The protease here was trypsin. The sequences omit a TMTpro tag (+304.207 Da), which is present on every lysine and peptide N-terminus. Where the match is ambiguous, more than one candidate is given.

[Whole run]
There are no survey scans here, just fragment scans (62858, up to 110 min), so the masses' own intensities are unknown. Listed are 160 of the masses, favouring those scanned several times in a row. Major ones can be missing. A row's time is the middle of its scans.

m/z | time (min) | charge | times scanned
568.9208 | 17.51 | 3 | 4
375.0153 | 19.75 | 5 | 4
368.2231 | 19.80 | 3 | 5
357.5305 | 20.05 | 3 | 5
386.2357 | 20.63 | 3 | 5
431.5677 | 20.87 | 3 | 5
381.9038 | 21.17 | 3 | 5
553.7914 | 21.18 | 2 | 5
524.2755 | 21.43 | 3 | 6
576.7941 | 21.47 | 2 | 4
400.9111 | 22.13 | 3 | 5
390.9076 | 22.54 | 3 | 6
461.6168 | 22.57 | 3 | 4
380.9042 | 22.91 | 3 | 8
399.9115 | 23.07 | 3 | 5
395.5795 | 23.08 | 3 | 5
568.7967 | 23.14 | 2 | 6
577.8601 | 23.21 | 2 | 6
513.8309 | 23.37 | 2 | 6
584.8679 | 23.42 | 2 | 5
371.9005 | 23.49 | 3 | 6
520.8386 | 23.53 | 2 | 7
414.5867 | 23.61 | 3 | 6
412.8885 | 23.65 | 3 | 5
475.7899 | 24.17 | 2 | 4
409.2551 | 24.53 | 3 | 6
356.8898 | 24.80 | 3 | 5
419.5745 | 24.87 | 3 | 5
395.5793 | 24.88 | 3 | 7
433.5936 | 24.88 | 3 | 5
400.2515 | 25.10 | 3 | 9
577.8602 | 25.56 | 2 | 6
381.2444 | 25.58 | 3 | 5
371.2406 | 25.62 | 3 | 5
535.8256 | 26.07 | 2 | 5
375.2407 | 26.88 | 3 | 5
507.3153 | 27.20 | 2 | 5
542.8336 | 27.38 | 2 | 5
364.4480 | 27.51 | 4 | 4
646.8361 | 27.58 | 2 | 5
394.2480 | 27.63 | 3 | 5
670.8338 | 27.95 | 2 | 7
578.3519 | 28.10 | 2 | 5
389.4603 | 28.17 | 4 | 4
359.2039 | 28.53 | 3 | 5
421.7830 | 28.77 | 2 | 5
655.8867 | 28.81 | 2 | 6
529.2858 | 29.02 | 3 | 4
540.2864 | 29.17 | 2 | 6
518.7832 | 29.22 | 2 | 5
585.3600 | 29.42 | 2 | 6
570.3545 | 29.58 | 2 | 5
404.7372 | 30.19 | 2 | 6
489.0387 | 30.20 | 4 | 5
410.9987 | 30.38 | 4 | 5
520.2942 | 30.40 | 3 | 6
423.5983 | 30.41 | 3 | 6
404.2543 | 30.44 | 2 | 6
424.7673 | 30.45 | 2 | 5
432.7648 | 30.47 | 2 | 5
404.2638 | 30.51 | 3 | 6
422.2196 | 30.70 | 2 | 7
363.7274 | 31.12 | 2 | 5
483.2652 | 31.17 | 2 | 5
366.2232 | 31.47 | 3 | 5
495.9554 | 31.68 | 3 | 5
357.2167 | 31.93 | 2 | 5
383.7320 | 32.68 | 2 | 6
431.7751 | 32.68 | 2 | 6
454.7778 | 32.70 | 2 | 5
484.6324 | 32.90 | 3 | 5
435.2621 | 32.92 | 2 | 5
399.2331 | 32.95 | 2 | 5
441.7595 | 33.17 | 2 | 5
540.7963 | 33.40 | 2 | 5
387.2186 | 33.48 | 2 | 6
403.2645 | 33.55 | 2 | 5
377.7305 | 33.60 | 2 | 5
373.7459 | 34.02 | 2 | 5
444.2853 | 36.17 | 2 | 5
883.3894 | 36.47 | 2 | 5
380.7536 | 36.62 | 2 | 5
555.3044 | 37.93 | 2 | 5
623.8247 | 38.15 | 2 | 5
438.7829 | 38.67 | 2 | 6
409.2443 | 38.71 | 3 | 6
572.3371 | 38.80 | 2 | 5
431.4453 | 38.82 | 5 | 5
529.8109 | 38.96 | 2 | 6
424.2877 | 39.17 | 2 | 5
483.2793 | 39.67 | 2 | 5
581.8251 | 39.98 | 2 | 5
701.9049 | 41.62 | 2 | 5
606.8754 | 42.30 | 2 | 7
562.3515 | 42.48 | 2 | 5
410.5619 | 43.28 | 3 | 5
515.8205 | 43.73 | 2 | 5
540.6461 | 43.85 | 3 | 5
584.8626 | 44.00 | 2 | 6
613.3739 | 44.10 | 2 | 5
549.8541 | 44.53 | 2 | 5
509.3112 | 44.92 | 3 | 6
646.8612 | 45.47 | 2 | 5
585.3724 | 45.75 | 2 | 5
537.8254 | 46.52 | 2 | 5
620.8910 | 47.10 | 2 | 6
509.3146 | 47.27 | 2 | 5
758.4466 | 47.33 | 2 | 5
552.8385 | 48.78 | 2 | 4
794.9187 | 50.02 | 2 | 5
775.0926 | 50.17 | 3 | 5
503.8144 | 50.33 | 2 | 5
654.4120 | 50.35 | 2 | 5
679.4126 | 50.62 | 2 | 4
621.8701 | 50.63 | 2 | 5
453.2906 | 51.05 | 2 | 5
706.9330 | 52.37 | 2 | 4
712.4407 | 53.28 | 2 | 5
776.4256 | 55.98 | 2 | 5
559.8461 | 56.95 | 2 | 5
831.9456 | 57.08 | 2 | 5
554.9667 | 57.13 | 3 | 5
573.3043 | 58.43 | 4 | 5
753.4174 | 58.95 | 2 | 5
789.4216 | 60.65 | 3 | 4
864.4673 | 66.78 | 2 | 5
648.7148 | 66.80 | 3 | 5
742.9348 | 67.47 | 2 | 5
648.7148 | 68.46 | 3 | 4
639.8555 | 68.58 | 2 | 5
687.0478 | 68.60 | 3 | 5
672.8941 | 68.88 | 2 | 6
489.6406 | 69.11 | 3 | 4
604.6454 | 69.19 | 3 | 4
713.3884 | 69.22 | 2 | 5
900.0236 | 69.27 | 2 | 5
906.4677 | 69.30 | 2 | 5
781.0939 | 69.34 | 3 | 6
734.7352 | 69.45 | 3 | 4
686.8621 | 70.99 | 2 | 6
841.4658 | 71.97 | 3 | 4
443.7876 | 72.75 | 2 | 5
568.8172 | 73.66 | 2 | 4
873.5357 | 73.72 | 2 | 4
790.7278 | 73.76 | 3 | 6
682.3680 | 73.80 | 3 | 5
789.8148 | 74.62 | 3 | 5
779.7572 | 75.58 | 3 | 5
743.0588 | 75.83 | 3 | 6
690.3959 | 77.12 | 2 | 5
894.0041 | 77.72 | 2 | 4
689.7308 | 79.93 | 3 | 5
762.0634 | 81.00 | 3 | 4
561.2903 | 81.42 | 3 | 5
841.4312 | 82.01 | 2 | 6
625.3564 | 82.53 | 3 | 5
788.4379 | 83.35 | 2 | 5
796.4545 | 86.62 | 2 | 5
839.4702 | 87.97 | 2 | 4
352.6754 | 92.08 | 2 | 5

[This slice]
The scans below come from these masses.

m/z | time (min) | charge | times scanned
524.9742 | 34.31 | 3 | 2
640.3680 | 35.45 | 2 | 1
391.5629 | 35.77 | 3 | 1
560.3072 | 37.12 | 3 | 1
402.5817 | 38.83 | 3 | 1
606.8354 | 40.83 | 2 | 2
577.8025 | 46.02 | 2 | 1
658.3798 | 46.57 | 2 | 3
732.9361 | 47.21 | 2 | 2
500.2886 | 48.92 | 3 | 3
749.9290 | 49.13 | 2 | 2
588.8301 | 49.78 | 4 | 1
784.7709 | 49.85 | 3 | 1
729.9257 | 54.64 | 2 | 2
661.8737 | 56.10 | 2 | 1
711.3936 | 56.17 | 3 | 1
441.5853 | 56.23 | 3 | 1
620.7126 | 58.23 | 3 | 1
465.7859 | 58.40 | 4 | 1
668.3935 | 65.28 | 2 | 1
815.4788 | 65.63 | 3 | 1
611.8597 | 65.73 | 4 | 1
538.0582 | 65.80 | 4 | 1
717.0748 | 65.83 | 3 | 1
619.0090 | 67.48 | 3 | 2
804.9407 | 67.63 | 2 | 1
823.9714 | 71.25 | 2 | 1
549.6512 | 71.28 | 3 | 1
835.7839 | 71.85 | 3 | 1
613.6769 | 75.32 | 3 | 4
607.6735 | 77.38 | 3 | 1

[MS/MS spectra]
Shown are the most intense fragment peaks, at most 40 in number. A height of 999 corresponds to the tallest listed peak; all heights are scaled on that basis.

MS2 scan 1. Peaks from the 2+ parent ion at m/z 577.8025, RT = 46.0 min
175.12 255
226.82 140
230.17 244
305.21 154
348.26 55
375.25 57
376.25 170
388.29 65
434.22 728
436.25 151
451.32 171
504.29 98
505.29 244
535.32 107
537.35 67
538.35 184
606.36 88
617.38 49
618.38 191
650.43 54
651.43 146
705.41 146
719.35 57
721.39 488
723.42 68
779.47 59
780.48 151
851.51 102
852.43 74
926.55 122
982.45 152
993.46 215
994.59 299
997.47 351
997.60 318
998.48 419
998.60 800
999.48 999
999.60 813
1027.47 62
Candidate peptides:
  MVADMQR 0.99
Peak identities:
mz,ion
175.12,y1
305.21,cleaved tag
434.22,y3
436.25,b1
535.32,b2
606.36,b3
719.35,y6
721.39,b4
852.43,b5

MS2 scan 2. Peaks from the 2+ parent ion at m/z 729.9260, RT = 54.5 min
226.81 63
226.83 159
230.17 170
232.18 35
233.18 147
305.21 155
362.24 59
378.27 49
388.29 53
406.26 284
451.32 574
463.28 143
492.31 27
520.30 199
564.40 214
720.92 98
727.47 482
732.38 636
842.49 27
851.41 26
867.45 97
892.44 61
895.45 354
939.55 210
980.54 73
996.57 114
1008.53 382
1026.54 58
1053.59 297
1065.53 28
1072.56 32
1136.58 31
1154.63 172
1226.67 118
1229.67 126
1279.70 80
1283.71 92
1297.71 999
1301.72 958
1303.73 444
Candidate peptides:
  TGGPDYLK 0.99
Peak identities:
mz,ion
305.21,cleaved tag
378.27,a1
406.26,b1
451.32,y1
463.28,b2
492.31,a3
520.30,b3
564.40,y2
720.92,parent-H2O++
727.47,y3
732.38,b5
842.49,y4
867.45,a6
895.45,b6
939.55,y5
980.54,a7
996.57,y6
1008.53,b7
1053.59,y7

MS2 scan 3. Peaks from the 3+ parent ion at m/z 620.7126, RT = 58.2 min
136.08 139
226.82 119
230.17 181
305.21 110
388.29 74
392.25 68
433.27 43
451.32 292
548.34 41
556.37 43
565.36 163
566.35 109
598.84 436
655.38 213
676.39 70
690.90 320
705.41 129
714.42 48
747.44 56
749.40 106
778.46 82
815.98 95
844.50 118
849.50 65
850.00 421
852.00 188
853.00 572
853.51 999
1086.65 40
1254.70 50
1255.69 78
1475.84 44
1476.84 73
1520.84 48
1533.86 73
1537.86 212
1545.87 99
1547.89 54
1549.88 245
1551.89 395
Candidate peptides:
  SLDEIKDK 0.90
Peak identities:
mz,ion
305.21,cleaved tag
392.25,b1
451.32,y1
548.34,y2-H2O
556.37,y4++
566.35,y2
705.41,b7++
749.40,b4

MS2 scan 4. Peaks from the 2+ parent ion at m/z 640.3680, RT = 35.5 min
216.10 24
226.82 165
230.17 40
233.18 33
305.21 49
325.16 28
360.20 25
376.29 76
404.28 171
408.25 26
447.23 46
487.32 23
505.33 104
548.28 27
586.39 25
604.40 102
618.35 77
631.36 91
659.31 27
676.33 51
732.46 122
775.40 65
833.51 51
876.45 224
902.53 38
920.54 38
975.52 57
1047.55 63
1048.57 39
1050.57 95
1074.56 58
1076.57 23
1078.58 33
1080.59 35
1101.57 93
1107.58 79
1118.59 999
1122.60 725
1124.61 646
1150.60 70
Candidate peptides:
  VTVQTSQGR 0.99
Peak identities:
mz,ion
305.21,cleaved tag
360.20,y3
376.29,a1
404.28,b1
447.23,y4
487.32,b2-H2O
505.33,b2
548.28,y5
586.39,b3-H2O
604.40,b3
631.36,parent-H2O++
659.31,y6-NH3
676.33,y6
732.46,b4
775.40,y7
833.51,b5
876.45,y8
902.53,b6-H2O
920.54,b6

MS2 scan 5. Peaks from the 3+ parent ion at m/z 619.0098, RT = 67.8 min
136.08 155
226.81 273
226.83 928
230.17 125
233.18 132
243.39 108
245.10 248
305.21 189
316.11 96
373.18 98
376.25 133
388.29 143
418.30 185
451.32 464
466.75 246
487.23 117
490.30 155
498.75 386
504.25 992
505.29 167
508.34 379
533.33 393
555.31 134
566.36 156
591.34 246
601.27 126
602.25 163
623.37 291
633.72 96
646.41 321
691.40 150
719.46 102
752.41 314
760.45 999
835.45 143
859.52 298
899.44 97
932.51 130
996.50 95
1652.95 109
Candidate peptides:
  LDLNVPM(ox)EDGK 0.99
Peak identities:
mz,ion
245.10,PM(ox) internal
305.21,cleaved tag
418.30,b1
451.32,y1
466.75,y6-CH4SO++
498.75,y6++
508.34,y2
533.33,b2
623.37,y3
646.41,b3
752.41,y4
760.45,b4
835.45,y5-CH4SO
859.52,b5
996.50,y6

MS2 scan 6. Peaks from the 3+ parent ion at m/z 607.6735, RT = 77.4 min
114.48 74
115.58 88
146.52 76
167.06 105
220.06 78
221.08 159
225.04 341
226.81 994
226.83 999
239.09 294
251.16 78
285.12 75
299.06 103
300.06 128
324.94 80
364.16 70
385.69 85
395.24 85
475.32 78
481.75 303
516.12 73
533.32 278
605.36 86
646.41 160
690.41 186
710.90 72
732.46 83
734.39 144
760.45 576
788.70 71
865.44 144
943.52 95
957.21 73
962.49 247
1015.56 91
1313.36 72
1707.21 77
Compared with scan 5, this peptide measures about 34.01 Da lighter. The peaks in common include scan 5's b2, b3 and b4. Moved by the same mass, divided by the ion's charge: that scan's y6 to 962.49, y6++ to 481.75.
Candidate peptides:
  LDLNVPMED(-h2o)GK 0.85
  something else 0.15
Peak identities:
mz,ion
481.75,y6++
533.32,b2
605.36,y3
646.41,b3
734.39,y4
760.45,b4
865.44,y5
962.49,y6

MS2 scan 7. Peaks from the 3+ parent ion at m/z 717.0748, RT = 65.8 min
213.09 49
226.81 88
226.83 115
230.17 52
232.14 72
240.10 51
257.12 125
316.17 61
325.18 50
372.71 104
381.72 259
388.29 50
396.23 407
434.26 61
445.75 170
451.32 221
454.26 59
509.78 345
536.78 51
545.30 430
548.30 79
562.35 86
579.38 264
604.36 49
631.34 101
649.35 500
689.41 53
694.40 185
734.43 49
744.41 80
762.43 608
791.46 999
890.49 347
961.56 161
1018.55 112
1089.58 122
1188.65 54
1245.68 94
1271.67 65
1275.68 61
Candidate peptides:
  ENTLQQAVGLPDQK 0.99
Peak identities:
mz,ion
213.09,PD internal
257.12,QQ internal
396.23,y4++
434.26,b1
451.32,y1
548.30,b2
562.35,y2-NH3
579.38,y2
631.34,b3-H2O
649.35,b3
694.40,y3
734.43,a4
744.41,b4-H2O
762.43,b4
791.46,y4
890.49,b5
961.56,y6
1018.55,b6
1089.58,b7
1188.65,b8
1245.68,b9

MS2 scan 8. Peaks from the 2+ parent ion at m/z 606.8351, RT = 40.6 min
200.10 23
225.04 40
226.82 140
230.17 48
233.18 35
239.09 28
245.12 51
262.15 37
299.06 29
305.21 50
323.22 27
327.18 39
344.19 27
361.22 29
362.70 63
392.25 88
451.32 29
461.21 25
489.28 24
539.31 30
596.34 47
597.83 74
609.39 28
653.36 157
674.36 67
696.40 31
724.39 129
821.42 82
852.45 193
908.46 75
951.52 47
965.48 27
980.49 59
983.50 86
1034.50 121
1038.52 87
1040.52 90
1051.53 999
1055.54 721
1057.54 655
Candidate peptides:
  SFGGAQVSR 0.99
Peak identities:
mz,ion
245.12,y2-NH3
262.15,y2
305.21,cleaved tag
344.19,y3-NH3
361.22,y3
392.25,b1
489.28,y4
539.31,b2
596.34,b3
597.83,parent-H2O++
653.36,b4
674.36,y7
696.40,a5
724.39,b5
821.42,y8
852.45,b6
951.52,b7

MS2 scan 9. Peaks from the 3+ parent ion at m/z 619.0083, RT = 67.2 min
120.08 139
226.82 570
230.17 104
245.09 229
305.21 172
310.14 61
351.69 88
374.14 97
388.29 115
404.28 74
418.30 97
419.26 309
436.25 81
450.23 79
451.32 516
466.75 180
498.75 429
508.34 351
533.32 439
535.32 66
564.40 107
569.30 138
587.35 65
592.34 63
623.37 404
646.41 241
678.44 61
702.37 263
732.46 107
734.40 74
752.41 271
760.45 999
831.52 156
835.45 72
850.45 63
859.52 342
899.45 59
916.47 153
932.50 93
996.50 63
The same precursor as scan 5. Shared peaks include scan 5's b4, b5, y1, y2, y3, y4, y6 and y6++.
Candidate peptides:
  LDLNVPM(ox)EDGK 0.99
Peak identities:
mz,ion
245.09,PM(ox) internal
305.21,cleaved tag
374.14,PM(ox)E internal
418.30,b1
450.23,y5++
451.32,y1
466.75,y6-CH4SO++
498.75,y6++
508.34,y2
533.32,b2
623.37,y3
646.41,b3
732.46,a4
734.40,y4-H2O
752.41,y4
760.45,b4
831.52,a5
835.45,y5-CH4SO
859.52,b5
899.45,y5
932.50,y6-CH4SO
996.50,y6

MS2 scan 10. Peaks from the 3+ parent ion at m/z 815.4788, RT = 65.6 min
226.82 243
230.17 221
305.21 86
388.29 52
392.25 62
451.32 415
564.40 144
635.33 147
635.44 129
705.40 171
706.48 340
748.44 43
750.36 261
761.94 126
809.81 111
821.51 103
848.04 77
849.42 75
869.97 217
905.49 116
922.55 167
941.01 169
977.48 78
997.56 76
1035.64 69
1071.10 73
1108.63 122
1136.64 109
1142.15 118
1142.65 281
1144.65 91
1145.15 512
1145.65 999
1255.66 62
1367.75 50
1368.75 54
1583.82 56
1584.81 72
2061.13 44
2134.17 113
Candidate peptides:
  SQDDVQKLTDAAIK 0.99
Peak identities:
mz,ion
305.21,cleaved tag
392.25,b1
451.32,y1
564.40,y2
635.33,b3
635.44,y3
705.40,b7++
706.48,y4
750.36,b4
761.94,b8++
809.81,parent-NH3+++
821.51,y5
848.04,y10++
849.42,b5
869.97,b10++
905.49,b11++
922.55,y6
941.01,b12++
977.48,b6
997.56,b13++
1035.64,y7

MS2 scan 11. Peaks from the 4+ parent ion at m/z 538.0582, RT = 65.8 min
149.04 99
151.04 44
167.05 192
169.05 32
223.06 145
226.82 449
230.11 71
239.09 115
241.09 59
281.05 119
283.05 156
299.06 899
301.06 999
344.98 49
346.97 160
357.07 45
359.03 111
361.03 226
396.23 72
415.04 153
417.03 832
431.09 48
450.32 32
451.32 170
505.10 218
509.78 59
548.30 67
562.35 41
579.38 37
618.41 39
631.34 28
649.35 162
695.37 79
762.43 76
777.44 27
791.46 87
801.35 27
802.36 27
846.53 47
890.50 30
Same neutral mass as scan 7, in a different charge state and at about the same time. The peaks in common include that scan's b2, b3, b4, b5, y1, y2, y4 and y4++.
Candidate peptides:
  ENTLQQAVGLPDQK 0.90
Peak identities:
mz,ion
396.23,y4++
451.32,y1
548.30,b2
562.35,y2-NH3
579.38,y2
631.34,b3-H2O
649.35,b3
762.43,b4
791.46,y4
890.50,b5

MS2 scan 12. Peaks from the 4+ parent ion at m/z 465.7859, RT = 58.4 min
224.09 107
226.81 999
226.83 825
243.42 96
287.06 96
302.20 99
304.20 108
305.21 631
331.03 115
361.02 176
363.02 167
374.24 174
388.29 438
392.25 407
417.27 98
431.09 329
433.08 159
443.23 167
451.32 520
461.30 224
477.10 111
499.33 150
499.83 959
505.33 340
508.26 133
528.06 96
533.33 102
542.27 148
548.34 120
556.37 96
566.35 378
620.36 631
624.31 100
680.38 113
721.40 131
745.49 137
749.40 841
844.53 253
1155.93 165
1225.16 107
The same neutral mass as scan 3, at another charge and at about the same time. Recurring here: that scan's b1, b4, y1, y2 and y4++.
Candidate peptides:
  SLDEIKDK 0.99
Peak identities:
mz,ion
305.21,cleaved tag
392.25,b1
451.32,y1
499.83,y3++
505.33,b2
548.34,y2-H2O
556.37,y4++
566.35,y2
620.36,b3
721.40,a4
749.40,b4

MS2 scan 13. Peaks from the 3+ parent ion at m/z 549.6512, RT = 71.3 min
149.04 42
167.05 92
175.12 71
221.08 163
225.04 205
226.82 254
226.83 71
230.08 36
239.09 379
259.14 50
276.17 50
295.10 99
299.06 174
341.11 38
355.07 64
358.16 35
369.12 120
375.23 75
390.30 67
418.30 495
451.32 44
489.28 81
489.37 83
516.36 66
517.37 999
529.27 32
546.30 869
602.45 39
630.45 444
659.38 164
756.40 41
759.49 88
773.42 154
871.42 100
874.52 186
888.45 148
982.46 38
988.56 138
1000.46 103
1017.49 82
Candidate peptides:
  LVIEDNLGNVTR 0.99
Peak identities:
mz,ion
175.12,y1
230.08,DN internal
259.14,y2-NH3
276.17,y2
358.16,IED internal
375.23,y3
390.30,a1
418.30,b1
489.28,y4
489.37,a2
517.37,b2
529.27,y5-NH3
546.30,y5
602.45,a3
630.45,b3
659.38,y6
756.40,y7-NH3
759.49,b4
773.42,y7
871.42,y8-NH3
874.52,b5
888.45,y8
988.56,b6
1000.46,y9-NH3
1017.49,y9

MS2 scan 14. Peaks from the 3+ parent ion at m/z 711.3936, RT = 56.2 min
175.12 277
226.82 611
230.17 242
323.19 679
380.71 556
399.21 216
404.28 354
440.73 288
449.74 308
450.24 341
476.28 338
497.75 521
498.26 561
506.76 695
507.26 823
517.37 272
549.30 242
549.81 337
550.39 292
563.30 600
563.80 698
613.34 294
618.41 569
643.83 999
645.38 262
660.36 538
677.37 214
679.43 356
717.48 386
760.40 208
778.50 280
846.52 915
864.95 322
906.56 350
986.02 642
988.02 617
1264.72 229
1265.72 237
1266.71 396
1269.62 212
Candidate peptides:
  VLTVEPVQSDDTNVRR 0.99
Peak identities:
mz,ion
175.12,y1
323.19,y5++
380.71,y6++
404.28,b1
517.37,b2
618.41,b3
643.83,y11++
645.38,y5
717.48,b4
760.40,y6
846.52,b5
864.95,y15++
1269.62,y11-NH3
Another precursor seems to contribute: GNPSHTNLVQVEKV, charge 3, m/z 710.74; its peaks: b2 476.28, y2 550.39, b4 660.36, y3 679.43, y4 778.50, y5 906.56

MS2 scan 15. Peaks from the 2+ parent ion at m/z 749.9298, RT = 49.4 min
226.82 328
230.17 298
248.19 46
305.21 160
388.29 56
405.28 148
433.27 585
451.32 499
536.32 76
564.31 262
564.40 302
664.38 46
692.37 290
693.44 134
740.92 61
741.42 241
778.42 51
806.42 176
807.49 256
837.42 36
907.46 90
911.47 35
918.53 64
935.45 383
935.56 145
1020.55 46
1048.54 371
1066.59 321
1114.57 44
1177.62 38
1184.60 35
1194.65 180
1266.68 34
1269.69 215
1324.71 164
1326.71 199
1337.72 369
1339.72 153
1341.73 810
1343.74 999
Candidate peptides:
  QMQNELK 0.99
Peak identities:
mz,ion
305.21,cleaved tag
405.28,a1
433.27,b1
451.32,y1
536.32,a2
564.31,b2
564.40,y2
664.38,a3
692.37,b3
693.44,y3
740.92,parent-H2O++
741.42,parent-NH3++
778.42,a4
806.42,b4
807.49,y4
907.46,a5
918.53,y5-NH3
935.45,b5
1020.55,a6
1048.54,b6
1066.59,y6

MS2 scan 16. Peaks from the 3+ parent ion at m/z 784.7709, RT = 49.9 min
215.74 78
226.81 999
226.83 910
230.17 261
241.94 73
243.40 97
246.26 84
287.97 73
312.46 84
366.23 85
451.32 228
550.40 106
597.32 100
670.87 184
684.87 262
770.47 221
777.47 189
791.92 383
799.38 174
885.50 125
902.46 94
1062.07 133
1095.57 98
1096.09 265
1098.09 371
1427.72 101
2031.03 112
Candidate peptides:
  YESDKHVDYGVK 0.99
Peak identities:
mz,ion
451.32,y1
597.32,b2
684.87,b6++
770.47,y4
777.47,y8++
791.92,b8++
799.38,b4
885.50,y5

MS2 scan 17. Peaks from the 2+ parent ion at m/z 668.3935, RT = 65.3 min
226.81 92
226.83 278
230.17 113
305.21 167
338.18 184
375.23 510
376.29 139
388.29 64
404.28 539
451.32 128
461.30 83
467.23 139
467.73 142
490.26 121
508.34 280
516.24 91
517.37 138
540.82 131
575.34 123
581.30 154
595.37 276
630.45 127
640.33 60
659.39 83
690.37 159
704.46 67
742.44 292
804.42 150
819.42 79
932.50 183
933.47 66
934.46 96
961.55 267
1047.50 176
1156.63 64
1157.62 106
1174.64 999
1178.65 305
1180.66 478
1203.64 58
Candidate peptides:
  VILSEDLSR 0.99
Peak identities:
mz,ion
305.21,cleaved tag
375.23,y3
376.29,a1
404.28,b1
490.26,y4
517.37,b2
630.45,b3
659.39,parent-H2O++
819.42,y7
932.50,y8
961.55,b6
Another precursor seems to contribute: VGNDNENLVFSGK, charge 3, m/z 667.70; its peaks: y1 451.32, b2 461.30, y2 508.34, b3 575.34, y3 595.37, b4 690.37, y4 742.44, b5 804.42, b7 1047.50

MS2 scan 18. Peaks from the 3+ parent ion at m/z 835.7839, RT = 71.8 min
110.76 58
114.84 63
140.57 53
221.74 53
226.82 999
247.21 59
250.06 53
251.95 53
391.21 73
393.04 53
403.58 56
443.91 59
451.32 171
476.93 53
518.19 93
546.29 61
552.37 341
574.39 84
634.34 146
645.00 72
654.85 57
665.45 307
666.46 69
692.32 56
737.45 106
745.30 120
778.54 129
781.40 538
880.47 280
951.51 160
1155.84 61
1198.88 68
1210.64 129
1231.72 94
Candidate peptides:
  EEAFVATGTPTDGM(ox)ILTK 0.99
Peak identities:
mz,ion
451.32,y1
518.19,PTDGM(ox) internal
552.37,y2
634.34,b3
665.45,y3
778.54,y4
781.40,b4
880.47,b5
951.51,b6
1210.64,b9
1231.72,y9-CH4SO

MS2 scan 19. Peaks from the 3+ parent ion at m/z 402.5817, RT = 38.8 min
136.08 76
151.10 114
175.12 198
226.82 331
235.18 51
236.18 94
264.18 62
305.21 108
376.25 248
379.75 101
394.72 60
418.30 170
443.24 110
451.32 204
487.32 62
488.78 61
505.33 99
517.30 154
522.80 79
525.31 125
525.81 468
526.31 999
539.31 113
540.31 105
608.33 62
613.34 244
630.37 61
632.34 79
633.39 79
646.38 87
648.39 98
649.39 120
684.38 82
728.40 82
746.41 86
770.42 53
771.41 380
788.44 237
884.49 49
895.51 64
Candidate peptides:
  ISAGIRER 0.85
  something else 0.15
Peak identities:
mz,ion
175.12,y1
305.21,cleaved tag
394.72,y7++
418.30,b1
443.24,y3-NH3
487.32,b2-H2O
505.33,b2
613.34,y5-NH3
630.37,y5
633.39,b4
684.38,y6-NH3
770.42,y7-H2O
771.41,y7-NH3
788.44,y7

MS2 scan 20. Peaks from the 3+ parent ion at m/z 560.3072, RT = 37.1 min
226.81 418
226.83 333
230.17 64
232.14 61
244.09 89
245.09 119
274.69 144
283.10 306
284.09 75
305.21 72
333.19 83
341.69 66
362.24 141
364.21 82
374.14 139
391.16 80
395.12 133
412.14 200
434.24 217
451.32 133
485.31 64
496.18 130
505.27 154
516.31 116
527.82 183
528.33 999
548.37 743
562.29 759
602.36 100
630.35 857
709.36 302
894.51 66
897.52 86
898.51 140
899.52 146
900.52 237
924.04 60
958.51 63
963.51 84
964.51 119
Candidate peptides:
  GPGNPM(ox)EQPK 0.99
Peak identities:
mz,ion
274.69,y2++
305.21,cleaved tag
362.24,b1
374.14,PM(ox)E internal
451.32,y1
516.31,b3
548.37,y2
602.36,a4
630.35,b4

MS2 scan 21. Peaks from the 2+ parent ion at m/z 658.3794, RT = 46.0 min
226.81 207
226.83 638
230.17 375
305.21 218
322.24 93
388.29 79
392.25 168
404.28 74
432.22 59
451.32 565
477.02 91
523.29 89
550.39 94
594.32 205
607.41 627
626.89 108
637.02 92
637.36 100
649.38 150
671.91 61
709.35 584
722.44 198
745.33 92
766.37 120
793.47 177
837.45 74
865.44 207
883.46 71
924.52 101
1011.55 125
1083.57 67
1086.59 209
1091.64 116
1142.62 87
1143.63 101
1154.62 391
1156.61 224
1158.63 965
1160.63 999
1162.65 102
Candidate peptides:
  SMADGVK 0.99
Peak identities:
mz,ion
305.21,cleaved tag
392.25,b1
451.32,y1
523.29,b2
550.39,y2
594.32,b3
607.41,y3
649.38,parent-H2O++
709.35,b4
722.44,y4
766.37,b5
793.47,y5
837.45,a6
865.44,b6
924.52,y6

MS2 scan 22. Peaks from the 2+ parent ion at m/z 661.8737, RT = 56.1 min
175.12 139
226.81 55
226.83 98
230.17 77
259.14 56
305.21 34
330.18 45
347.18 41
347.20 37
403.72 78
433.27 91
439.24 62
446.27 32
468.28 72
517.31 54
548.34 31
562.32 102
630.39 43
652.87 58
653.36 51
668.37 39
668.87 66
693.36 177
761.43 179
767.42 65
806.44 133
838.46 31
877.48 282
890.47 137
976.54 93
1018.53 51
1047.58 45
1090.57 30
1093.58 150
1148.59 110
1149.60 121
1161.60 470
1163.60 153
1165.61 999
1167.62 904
Candidate peptides:
  QEMLAVATR 0.99
Peak identities:
mz,ion
175.12,y1
259.14,y2-NH3
305.21,cleaved tag
330.18,y3-NH3
347.20,y3
433.27,b1
446.27,y4
517.31,y5
562.32,b2
630.39,y6
652.87,parent-H2O++
653.36,parent-NH3++
693.36,b3
761.43,y7
806.44,b4
877.48,b5
890.47,y8
976.54,b6
1047.58,b7

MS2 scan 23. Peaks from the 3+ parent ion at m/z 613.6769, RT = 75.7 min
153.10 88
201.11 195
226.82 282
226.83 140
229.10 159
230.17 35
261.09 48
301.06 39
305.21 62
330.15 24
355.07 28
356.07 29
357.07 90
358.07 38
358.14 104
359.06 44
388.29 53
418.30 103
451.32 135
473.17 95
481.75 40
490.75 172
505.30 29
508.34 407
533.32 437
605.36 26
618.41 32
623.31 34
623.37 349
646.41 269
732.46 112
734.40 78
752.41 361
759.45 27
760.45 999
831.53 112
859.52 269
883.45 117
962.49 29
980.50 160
Compared with scan 9, the neutral mass is about 15.99 Da lighter. The peaks in common include that scan's b2, b3, b4, b5, y1, y2, y3 and y4. Moved by the same mass, divided by the ion's charge: that scan's y5 to 883.45, y6 to 980.50, y6++ to 490.75.
Candidate peptides:
  LDLNVPMEDGK 0.99
Peak identities:
mz,ion
201.11,PM-CO internal
229.10,PM internal
261.09,ME internal
305.21,cleaved tag
358.14,PME internal
418.30,b1
451.32,y1
473.17,PMED internal
481.75,y6-H2O++
490.75,y6++
508.34,y2
533.32,b2
605.36,y3-H2O
618.41,a3
623.37,y3
646.41,b3
732.46,a4
734.40,y4-H2O
752.41,y4
760.45,b4
831.53,a5
859.52,b5
883.45,y5
962.49,y6-H2O
980.50,y6

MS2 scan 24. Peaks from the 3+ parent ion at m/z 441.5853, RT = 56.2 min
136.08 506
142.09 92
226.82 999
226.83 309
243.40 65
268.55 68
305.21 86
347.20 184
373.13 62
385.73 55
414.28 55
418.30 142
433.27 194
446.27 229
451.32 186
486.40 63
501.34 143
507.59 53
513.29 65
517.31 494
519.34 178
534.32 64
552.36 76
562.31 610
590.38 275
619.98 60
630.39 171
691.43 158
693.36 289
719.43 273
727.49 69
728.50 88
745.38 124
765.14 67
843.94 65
Same neutral mass as scan 22, in a different charge state and at about the same time. Shared peaks include that scan's b1, b2, b3, y3, y4, y5 and y6.
Candidate peptides:
  QEMLAVATR 0.99
Peak identities:
mz,ion
305.21,cleaved tag
347.20,y3
433.27,b1
446.27,y4
517.31,y5
534.32,a2
562.31,b2
630.39,y6
693.36,b3

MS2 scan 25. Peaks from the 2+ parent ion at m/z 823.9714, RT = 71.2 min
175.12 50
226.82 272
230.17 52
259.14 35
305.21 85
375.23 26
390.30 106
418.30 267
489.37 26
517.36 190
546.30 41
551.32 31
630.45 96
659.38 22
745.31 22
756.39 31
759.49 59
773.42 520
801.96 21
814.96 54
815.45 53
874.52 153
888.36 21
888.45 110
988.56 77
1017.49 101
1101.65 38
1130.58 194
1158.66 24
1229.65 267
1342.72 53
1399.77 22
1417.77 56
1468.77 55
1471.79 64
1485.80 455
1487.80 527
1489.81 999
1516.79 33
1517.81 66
The same neutral mass as scan 13, in a different charge state and at about the same time. The peaks in common include scan 13's b6, y1, y3, y5, y6, y7, y8 and y9.
Candidate peptides:
  LVIEDNLGNVTR 0.99
Peak identities:
mz,ion
175.12,y1
259.14,y2-NH3
305.21,cleaved tag
375.23,y3
390.30,a1
418.30,b1
489.37,a2
517.36,b2
546.30,y5
630.45,b3
659.38,y6
756.39,y7-NH3
759.49,b4
773.42,y7
814.96,parent-H2O++
815.45,parent-NH3++
874.52,b5
888.45,y8
988.56,b6
1017.49,y9
1101.65,b7
1130.58,y10
1158.66,b8
1229.65,y11

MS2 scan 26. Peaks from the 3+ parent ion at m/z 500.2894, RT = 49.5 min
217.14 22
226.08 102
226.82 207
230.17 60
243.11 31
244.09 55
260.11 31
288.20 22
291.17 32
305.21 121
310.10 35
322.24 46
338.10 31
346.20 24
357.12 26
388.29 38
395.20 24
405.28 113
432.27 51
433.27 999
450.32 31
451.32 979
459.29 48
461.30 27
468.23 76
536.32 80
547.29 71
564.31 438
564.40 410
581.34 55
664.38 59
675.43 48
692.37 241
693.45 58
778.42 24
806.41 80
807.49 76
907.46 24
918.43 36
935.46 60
The same neutral mass as scan 15, in a different charge state and at about the same time. Recurring here: scan 15's b2, b3, b4, b5, y1, y2, y3 and y4.
Candidate peptides:
  QMQNELK 0.99
Peak identities:
mz,ion
226.08,NE-H2O internal
243.11,QN internal
244.09,NE internal
260.11,MQ internal
305.21,cleaved tag
405.28,a1
433.27,b1
451.32,y1
536.32,a2
547.29,b2-NH3
564.31,b2
564.40,y2
664.38,a3
675.43,y3-H2O
692.37,b3
693.45,y3
778.42,a4
806.41,b4
807.49,y4
907.46,a5
918.43,b5-NH3
935.46,b5

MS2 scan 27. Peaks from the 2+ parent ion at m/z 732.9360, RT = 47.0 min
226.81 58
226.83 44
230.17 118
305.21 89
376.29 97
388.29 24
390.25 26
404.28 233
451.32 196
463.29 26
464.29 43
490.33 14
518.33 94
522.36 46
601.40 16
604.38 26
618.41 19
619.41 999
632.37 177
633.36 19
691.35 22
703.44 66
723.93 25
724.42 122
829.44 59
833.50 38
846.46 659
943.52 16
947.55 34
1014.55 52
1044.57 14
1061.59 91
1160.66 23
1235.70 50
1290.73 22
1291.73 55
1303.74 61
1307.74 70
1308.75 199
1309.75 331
Candidate peptides:
  VNNVDPAK 0.99
Peak identities:
mz,ion
305.21,cleaved tag
376.29,a1
404.28,b1
451.32,y1
490.33,a2
518.33,b2
522.36,y2
601.40,y3-H2O
604.38,a3
619.41,y3
632.37,b3
723.93,parent-H2O++
724.42,parent-NH3++
829.44,b5-NH3
833.50,y5
846.46,b5
943.52,b6
947.55,y6
1014.55,b7
1044.57,y7-NH3
1061.59,y7

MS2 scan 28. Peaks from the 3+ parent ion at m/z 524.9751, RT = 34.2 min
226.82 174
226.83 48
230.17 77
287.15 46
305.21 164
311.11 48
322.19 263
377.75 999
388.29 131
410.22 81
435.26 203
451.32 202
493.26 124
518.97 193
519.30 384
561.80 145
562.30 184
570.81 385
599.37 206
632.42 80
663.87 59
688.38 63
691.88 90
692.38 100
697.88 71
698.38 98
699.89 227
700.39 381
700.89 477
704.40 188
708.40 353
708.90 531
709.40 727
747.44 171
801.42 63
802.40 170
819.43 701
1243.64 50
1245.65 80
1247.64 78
Candidate peptides:
  QRDDFRK 0.85
  something else 0.15
Peak identities:
mz,ion
305.21,cleaved tag
377.75,y3++
410.22,b4++
435.26,y4++
451.32,y1
518.97,parent-H2O+++
519.30,parent-NH3+++
561.80,b6++
562.30,b6++ M+1
704.40,b3
801.42,b4-H2O
802.40,b4-NH3
819.43,b4

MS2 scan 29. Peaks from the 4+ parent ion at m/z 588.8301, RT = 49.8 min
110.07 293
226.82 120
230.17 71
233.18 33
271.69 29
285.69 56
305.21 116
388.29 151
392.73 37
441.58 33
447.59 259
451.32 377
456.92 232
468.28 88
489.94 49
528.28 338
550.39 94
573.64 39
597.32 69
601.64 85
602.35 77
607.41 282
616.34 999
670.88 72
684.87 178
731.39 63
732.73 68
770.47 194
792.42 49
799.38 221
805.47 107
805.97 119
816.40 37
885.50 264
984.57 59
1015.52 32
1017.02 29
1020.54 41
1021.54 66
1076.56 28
Same neutral mass as scan 16, in a different charge state and at about the same time. Shared peaks include scan 16's b2, b4, b6++, y1, y4 and y5.
Candidate peptides:
  YESDKHVDYGVK 0.99
Peak identities:
mz,ion
110.07,imm(H)
305.21,cleaved tag
451.32,y1
456.92,b6+++
468.28,b1
489.94,b7+++
528.28,b8+++
550.39,y2
597.32,b2
601.64,b10+++
607.41,y3
616.34,b5++
684.87,b6++
770.47,y4
799.38,b4
885.50,y5
984.57,y6

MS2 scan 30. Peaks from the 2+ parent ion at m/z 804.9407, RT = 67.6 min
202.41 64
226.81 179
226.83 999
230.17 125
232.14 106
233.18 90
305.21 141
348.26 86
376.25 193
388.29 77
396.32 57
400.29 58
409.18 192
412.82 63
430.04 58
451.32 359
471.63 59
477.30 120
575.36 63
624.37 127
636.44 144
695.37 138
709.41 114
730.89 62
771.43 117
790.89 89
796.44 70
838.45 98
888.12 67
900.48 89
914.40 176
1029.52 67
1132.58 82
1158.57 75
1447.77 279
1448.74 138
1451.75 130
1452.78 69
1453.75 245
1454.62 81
Candidate peptides:
  ATFFEEEK 0.99
Peak identities:
mz,ion
305.21,cleaved tag
348.26,a1
376.25,b1
451.32,y1
477.30,b2
624.37,b3
709.41,y3
771.43,b4
796.44,parent-NH3++
838.45,y4
900.48,b5
1029.52,b6
1132.58,y6
1158.57,b7

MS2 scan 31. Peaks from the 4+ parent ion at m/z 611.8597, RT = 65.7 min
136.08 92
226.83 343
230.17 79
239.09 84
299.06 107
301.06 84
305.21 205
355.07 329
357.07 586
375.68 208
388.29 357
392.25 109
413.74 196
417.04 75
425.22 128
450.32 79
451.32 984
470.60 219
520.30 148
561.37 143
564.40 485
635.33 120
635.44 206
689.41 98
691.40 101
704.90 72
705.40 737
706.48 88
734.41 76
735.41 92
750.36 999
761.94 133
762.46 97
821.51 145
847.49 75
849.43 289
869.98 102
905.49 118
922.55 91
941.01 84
The same neutral mass as scan 10, in a different charge state and at about the same time. Shared peaks include that scan's b11++, b12++, y1, y2, y3, y4, y5 and y6.
Candidate peptides:
  SQDDVQKLTDAAIK 0.99
Peak identities:
mz,ion
305.21,cleaved tag
392.25,b1
451.32,y1
520.30,b2
561.37,QK internal
564.40,y2
635.33,b3
635.44,y3
705.40,b7++
706.48,y4
750.36,b4
761.94,b8++
762.46,KLTD internal
821.51,y5
849.43,b5
869.98,b10++
905.49,b11++
922.55,y6
941.01,b12++

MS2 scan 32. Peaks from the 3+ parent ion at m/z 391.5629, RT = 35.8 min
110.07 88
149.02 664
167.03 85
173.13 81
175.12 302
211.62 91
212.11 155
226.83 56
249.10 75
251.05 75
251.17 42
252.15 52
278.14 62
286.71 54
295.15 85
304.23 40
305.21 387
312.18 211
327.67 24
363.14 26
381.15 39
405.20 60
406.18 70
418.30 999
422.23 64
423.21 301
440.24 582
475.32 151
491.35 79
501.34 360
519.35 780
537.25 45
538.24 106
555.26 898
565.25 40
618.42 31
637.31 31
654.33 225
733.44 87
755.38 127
Candidate peptides:
  LTVDQHR 0.99
Peak identities:
mz,ion
110.07,imm(H)
175.12,y1
212.11,y3-NH3++
278.14,y4++
295.15,y2-NH3
305.21,cleaved tag
312.18,y2
327.67,y5++
381.15,DQH internal
418.30,b1
422.23,y3-H2O
423.21,y3-NH3
440.24,y3
491.35,a2
501.34,b2-H2O
519.35,b2
537.25,y4-H2O
538.24,y4-NH3
555.26,y4
618.42,b3
637.31,y5-NH3
654.33,y5
733.44,b4
755.38,y6

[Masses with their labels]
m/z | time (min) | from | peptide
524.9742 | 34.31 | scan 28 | QRDDFRK
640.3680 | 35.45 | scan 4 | VTVQTSQGR
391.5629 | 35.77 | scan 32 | LTVDQHR
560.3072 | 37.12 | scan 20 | GPGNPM(ox)EQPK
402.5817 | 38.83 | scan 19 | ISAGIRER
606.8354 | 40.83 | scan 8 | SFGGAQVSR
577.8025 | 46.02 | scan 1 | MVADMQR
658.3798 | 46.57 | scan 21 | SMADGVK
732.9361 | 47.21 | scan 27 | VNNVDPAK
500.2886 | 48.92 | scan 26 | QMQNELK
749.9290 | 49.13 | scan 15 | QMQNELK
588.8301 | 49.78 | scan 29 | YESDKHVDYGVK
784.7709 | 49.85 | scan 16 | YESDKHVDYGVK
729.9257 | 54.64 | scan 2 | TGGPDYLK
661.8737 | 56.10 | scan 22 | QEMLAVATR
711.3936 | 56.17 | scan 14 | VLTVEPVQSDDTNVRR
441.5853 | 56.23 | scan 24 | QEMLAVATR
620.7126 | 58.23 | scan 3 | SLDEIKDK
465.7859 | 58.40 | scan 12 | SLDEIKDK
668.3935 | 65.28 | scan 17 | VILSEDLSR
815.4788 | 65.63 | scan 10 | SQDDVQKLTDAAIK
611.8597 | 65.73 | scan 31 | SQDDVQKLTDAAIK
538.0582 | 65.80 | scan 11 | ENTLQQAVGLPDQK
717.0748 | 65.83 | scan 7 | ENTLQQAVGLPDQK
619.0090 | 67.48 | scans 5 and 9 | LDLNVPM(ox)EDGK
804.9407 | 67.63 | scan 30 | ATFFEEEK
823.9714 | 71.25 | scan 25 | LVIEDNLGNVTR
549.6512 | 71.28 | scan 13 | LVIEDNLGNVTR
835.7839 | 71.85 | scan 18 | EEAFVATGTPTDGM(ox)ILTK
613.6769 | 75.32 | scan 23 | LDLNVPMEDGK
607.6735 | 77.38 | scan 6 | LDLNVPMED(-h2o)GK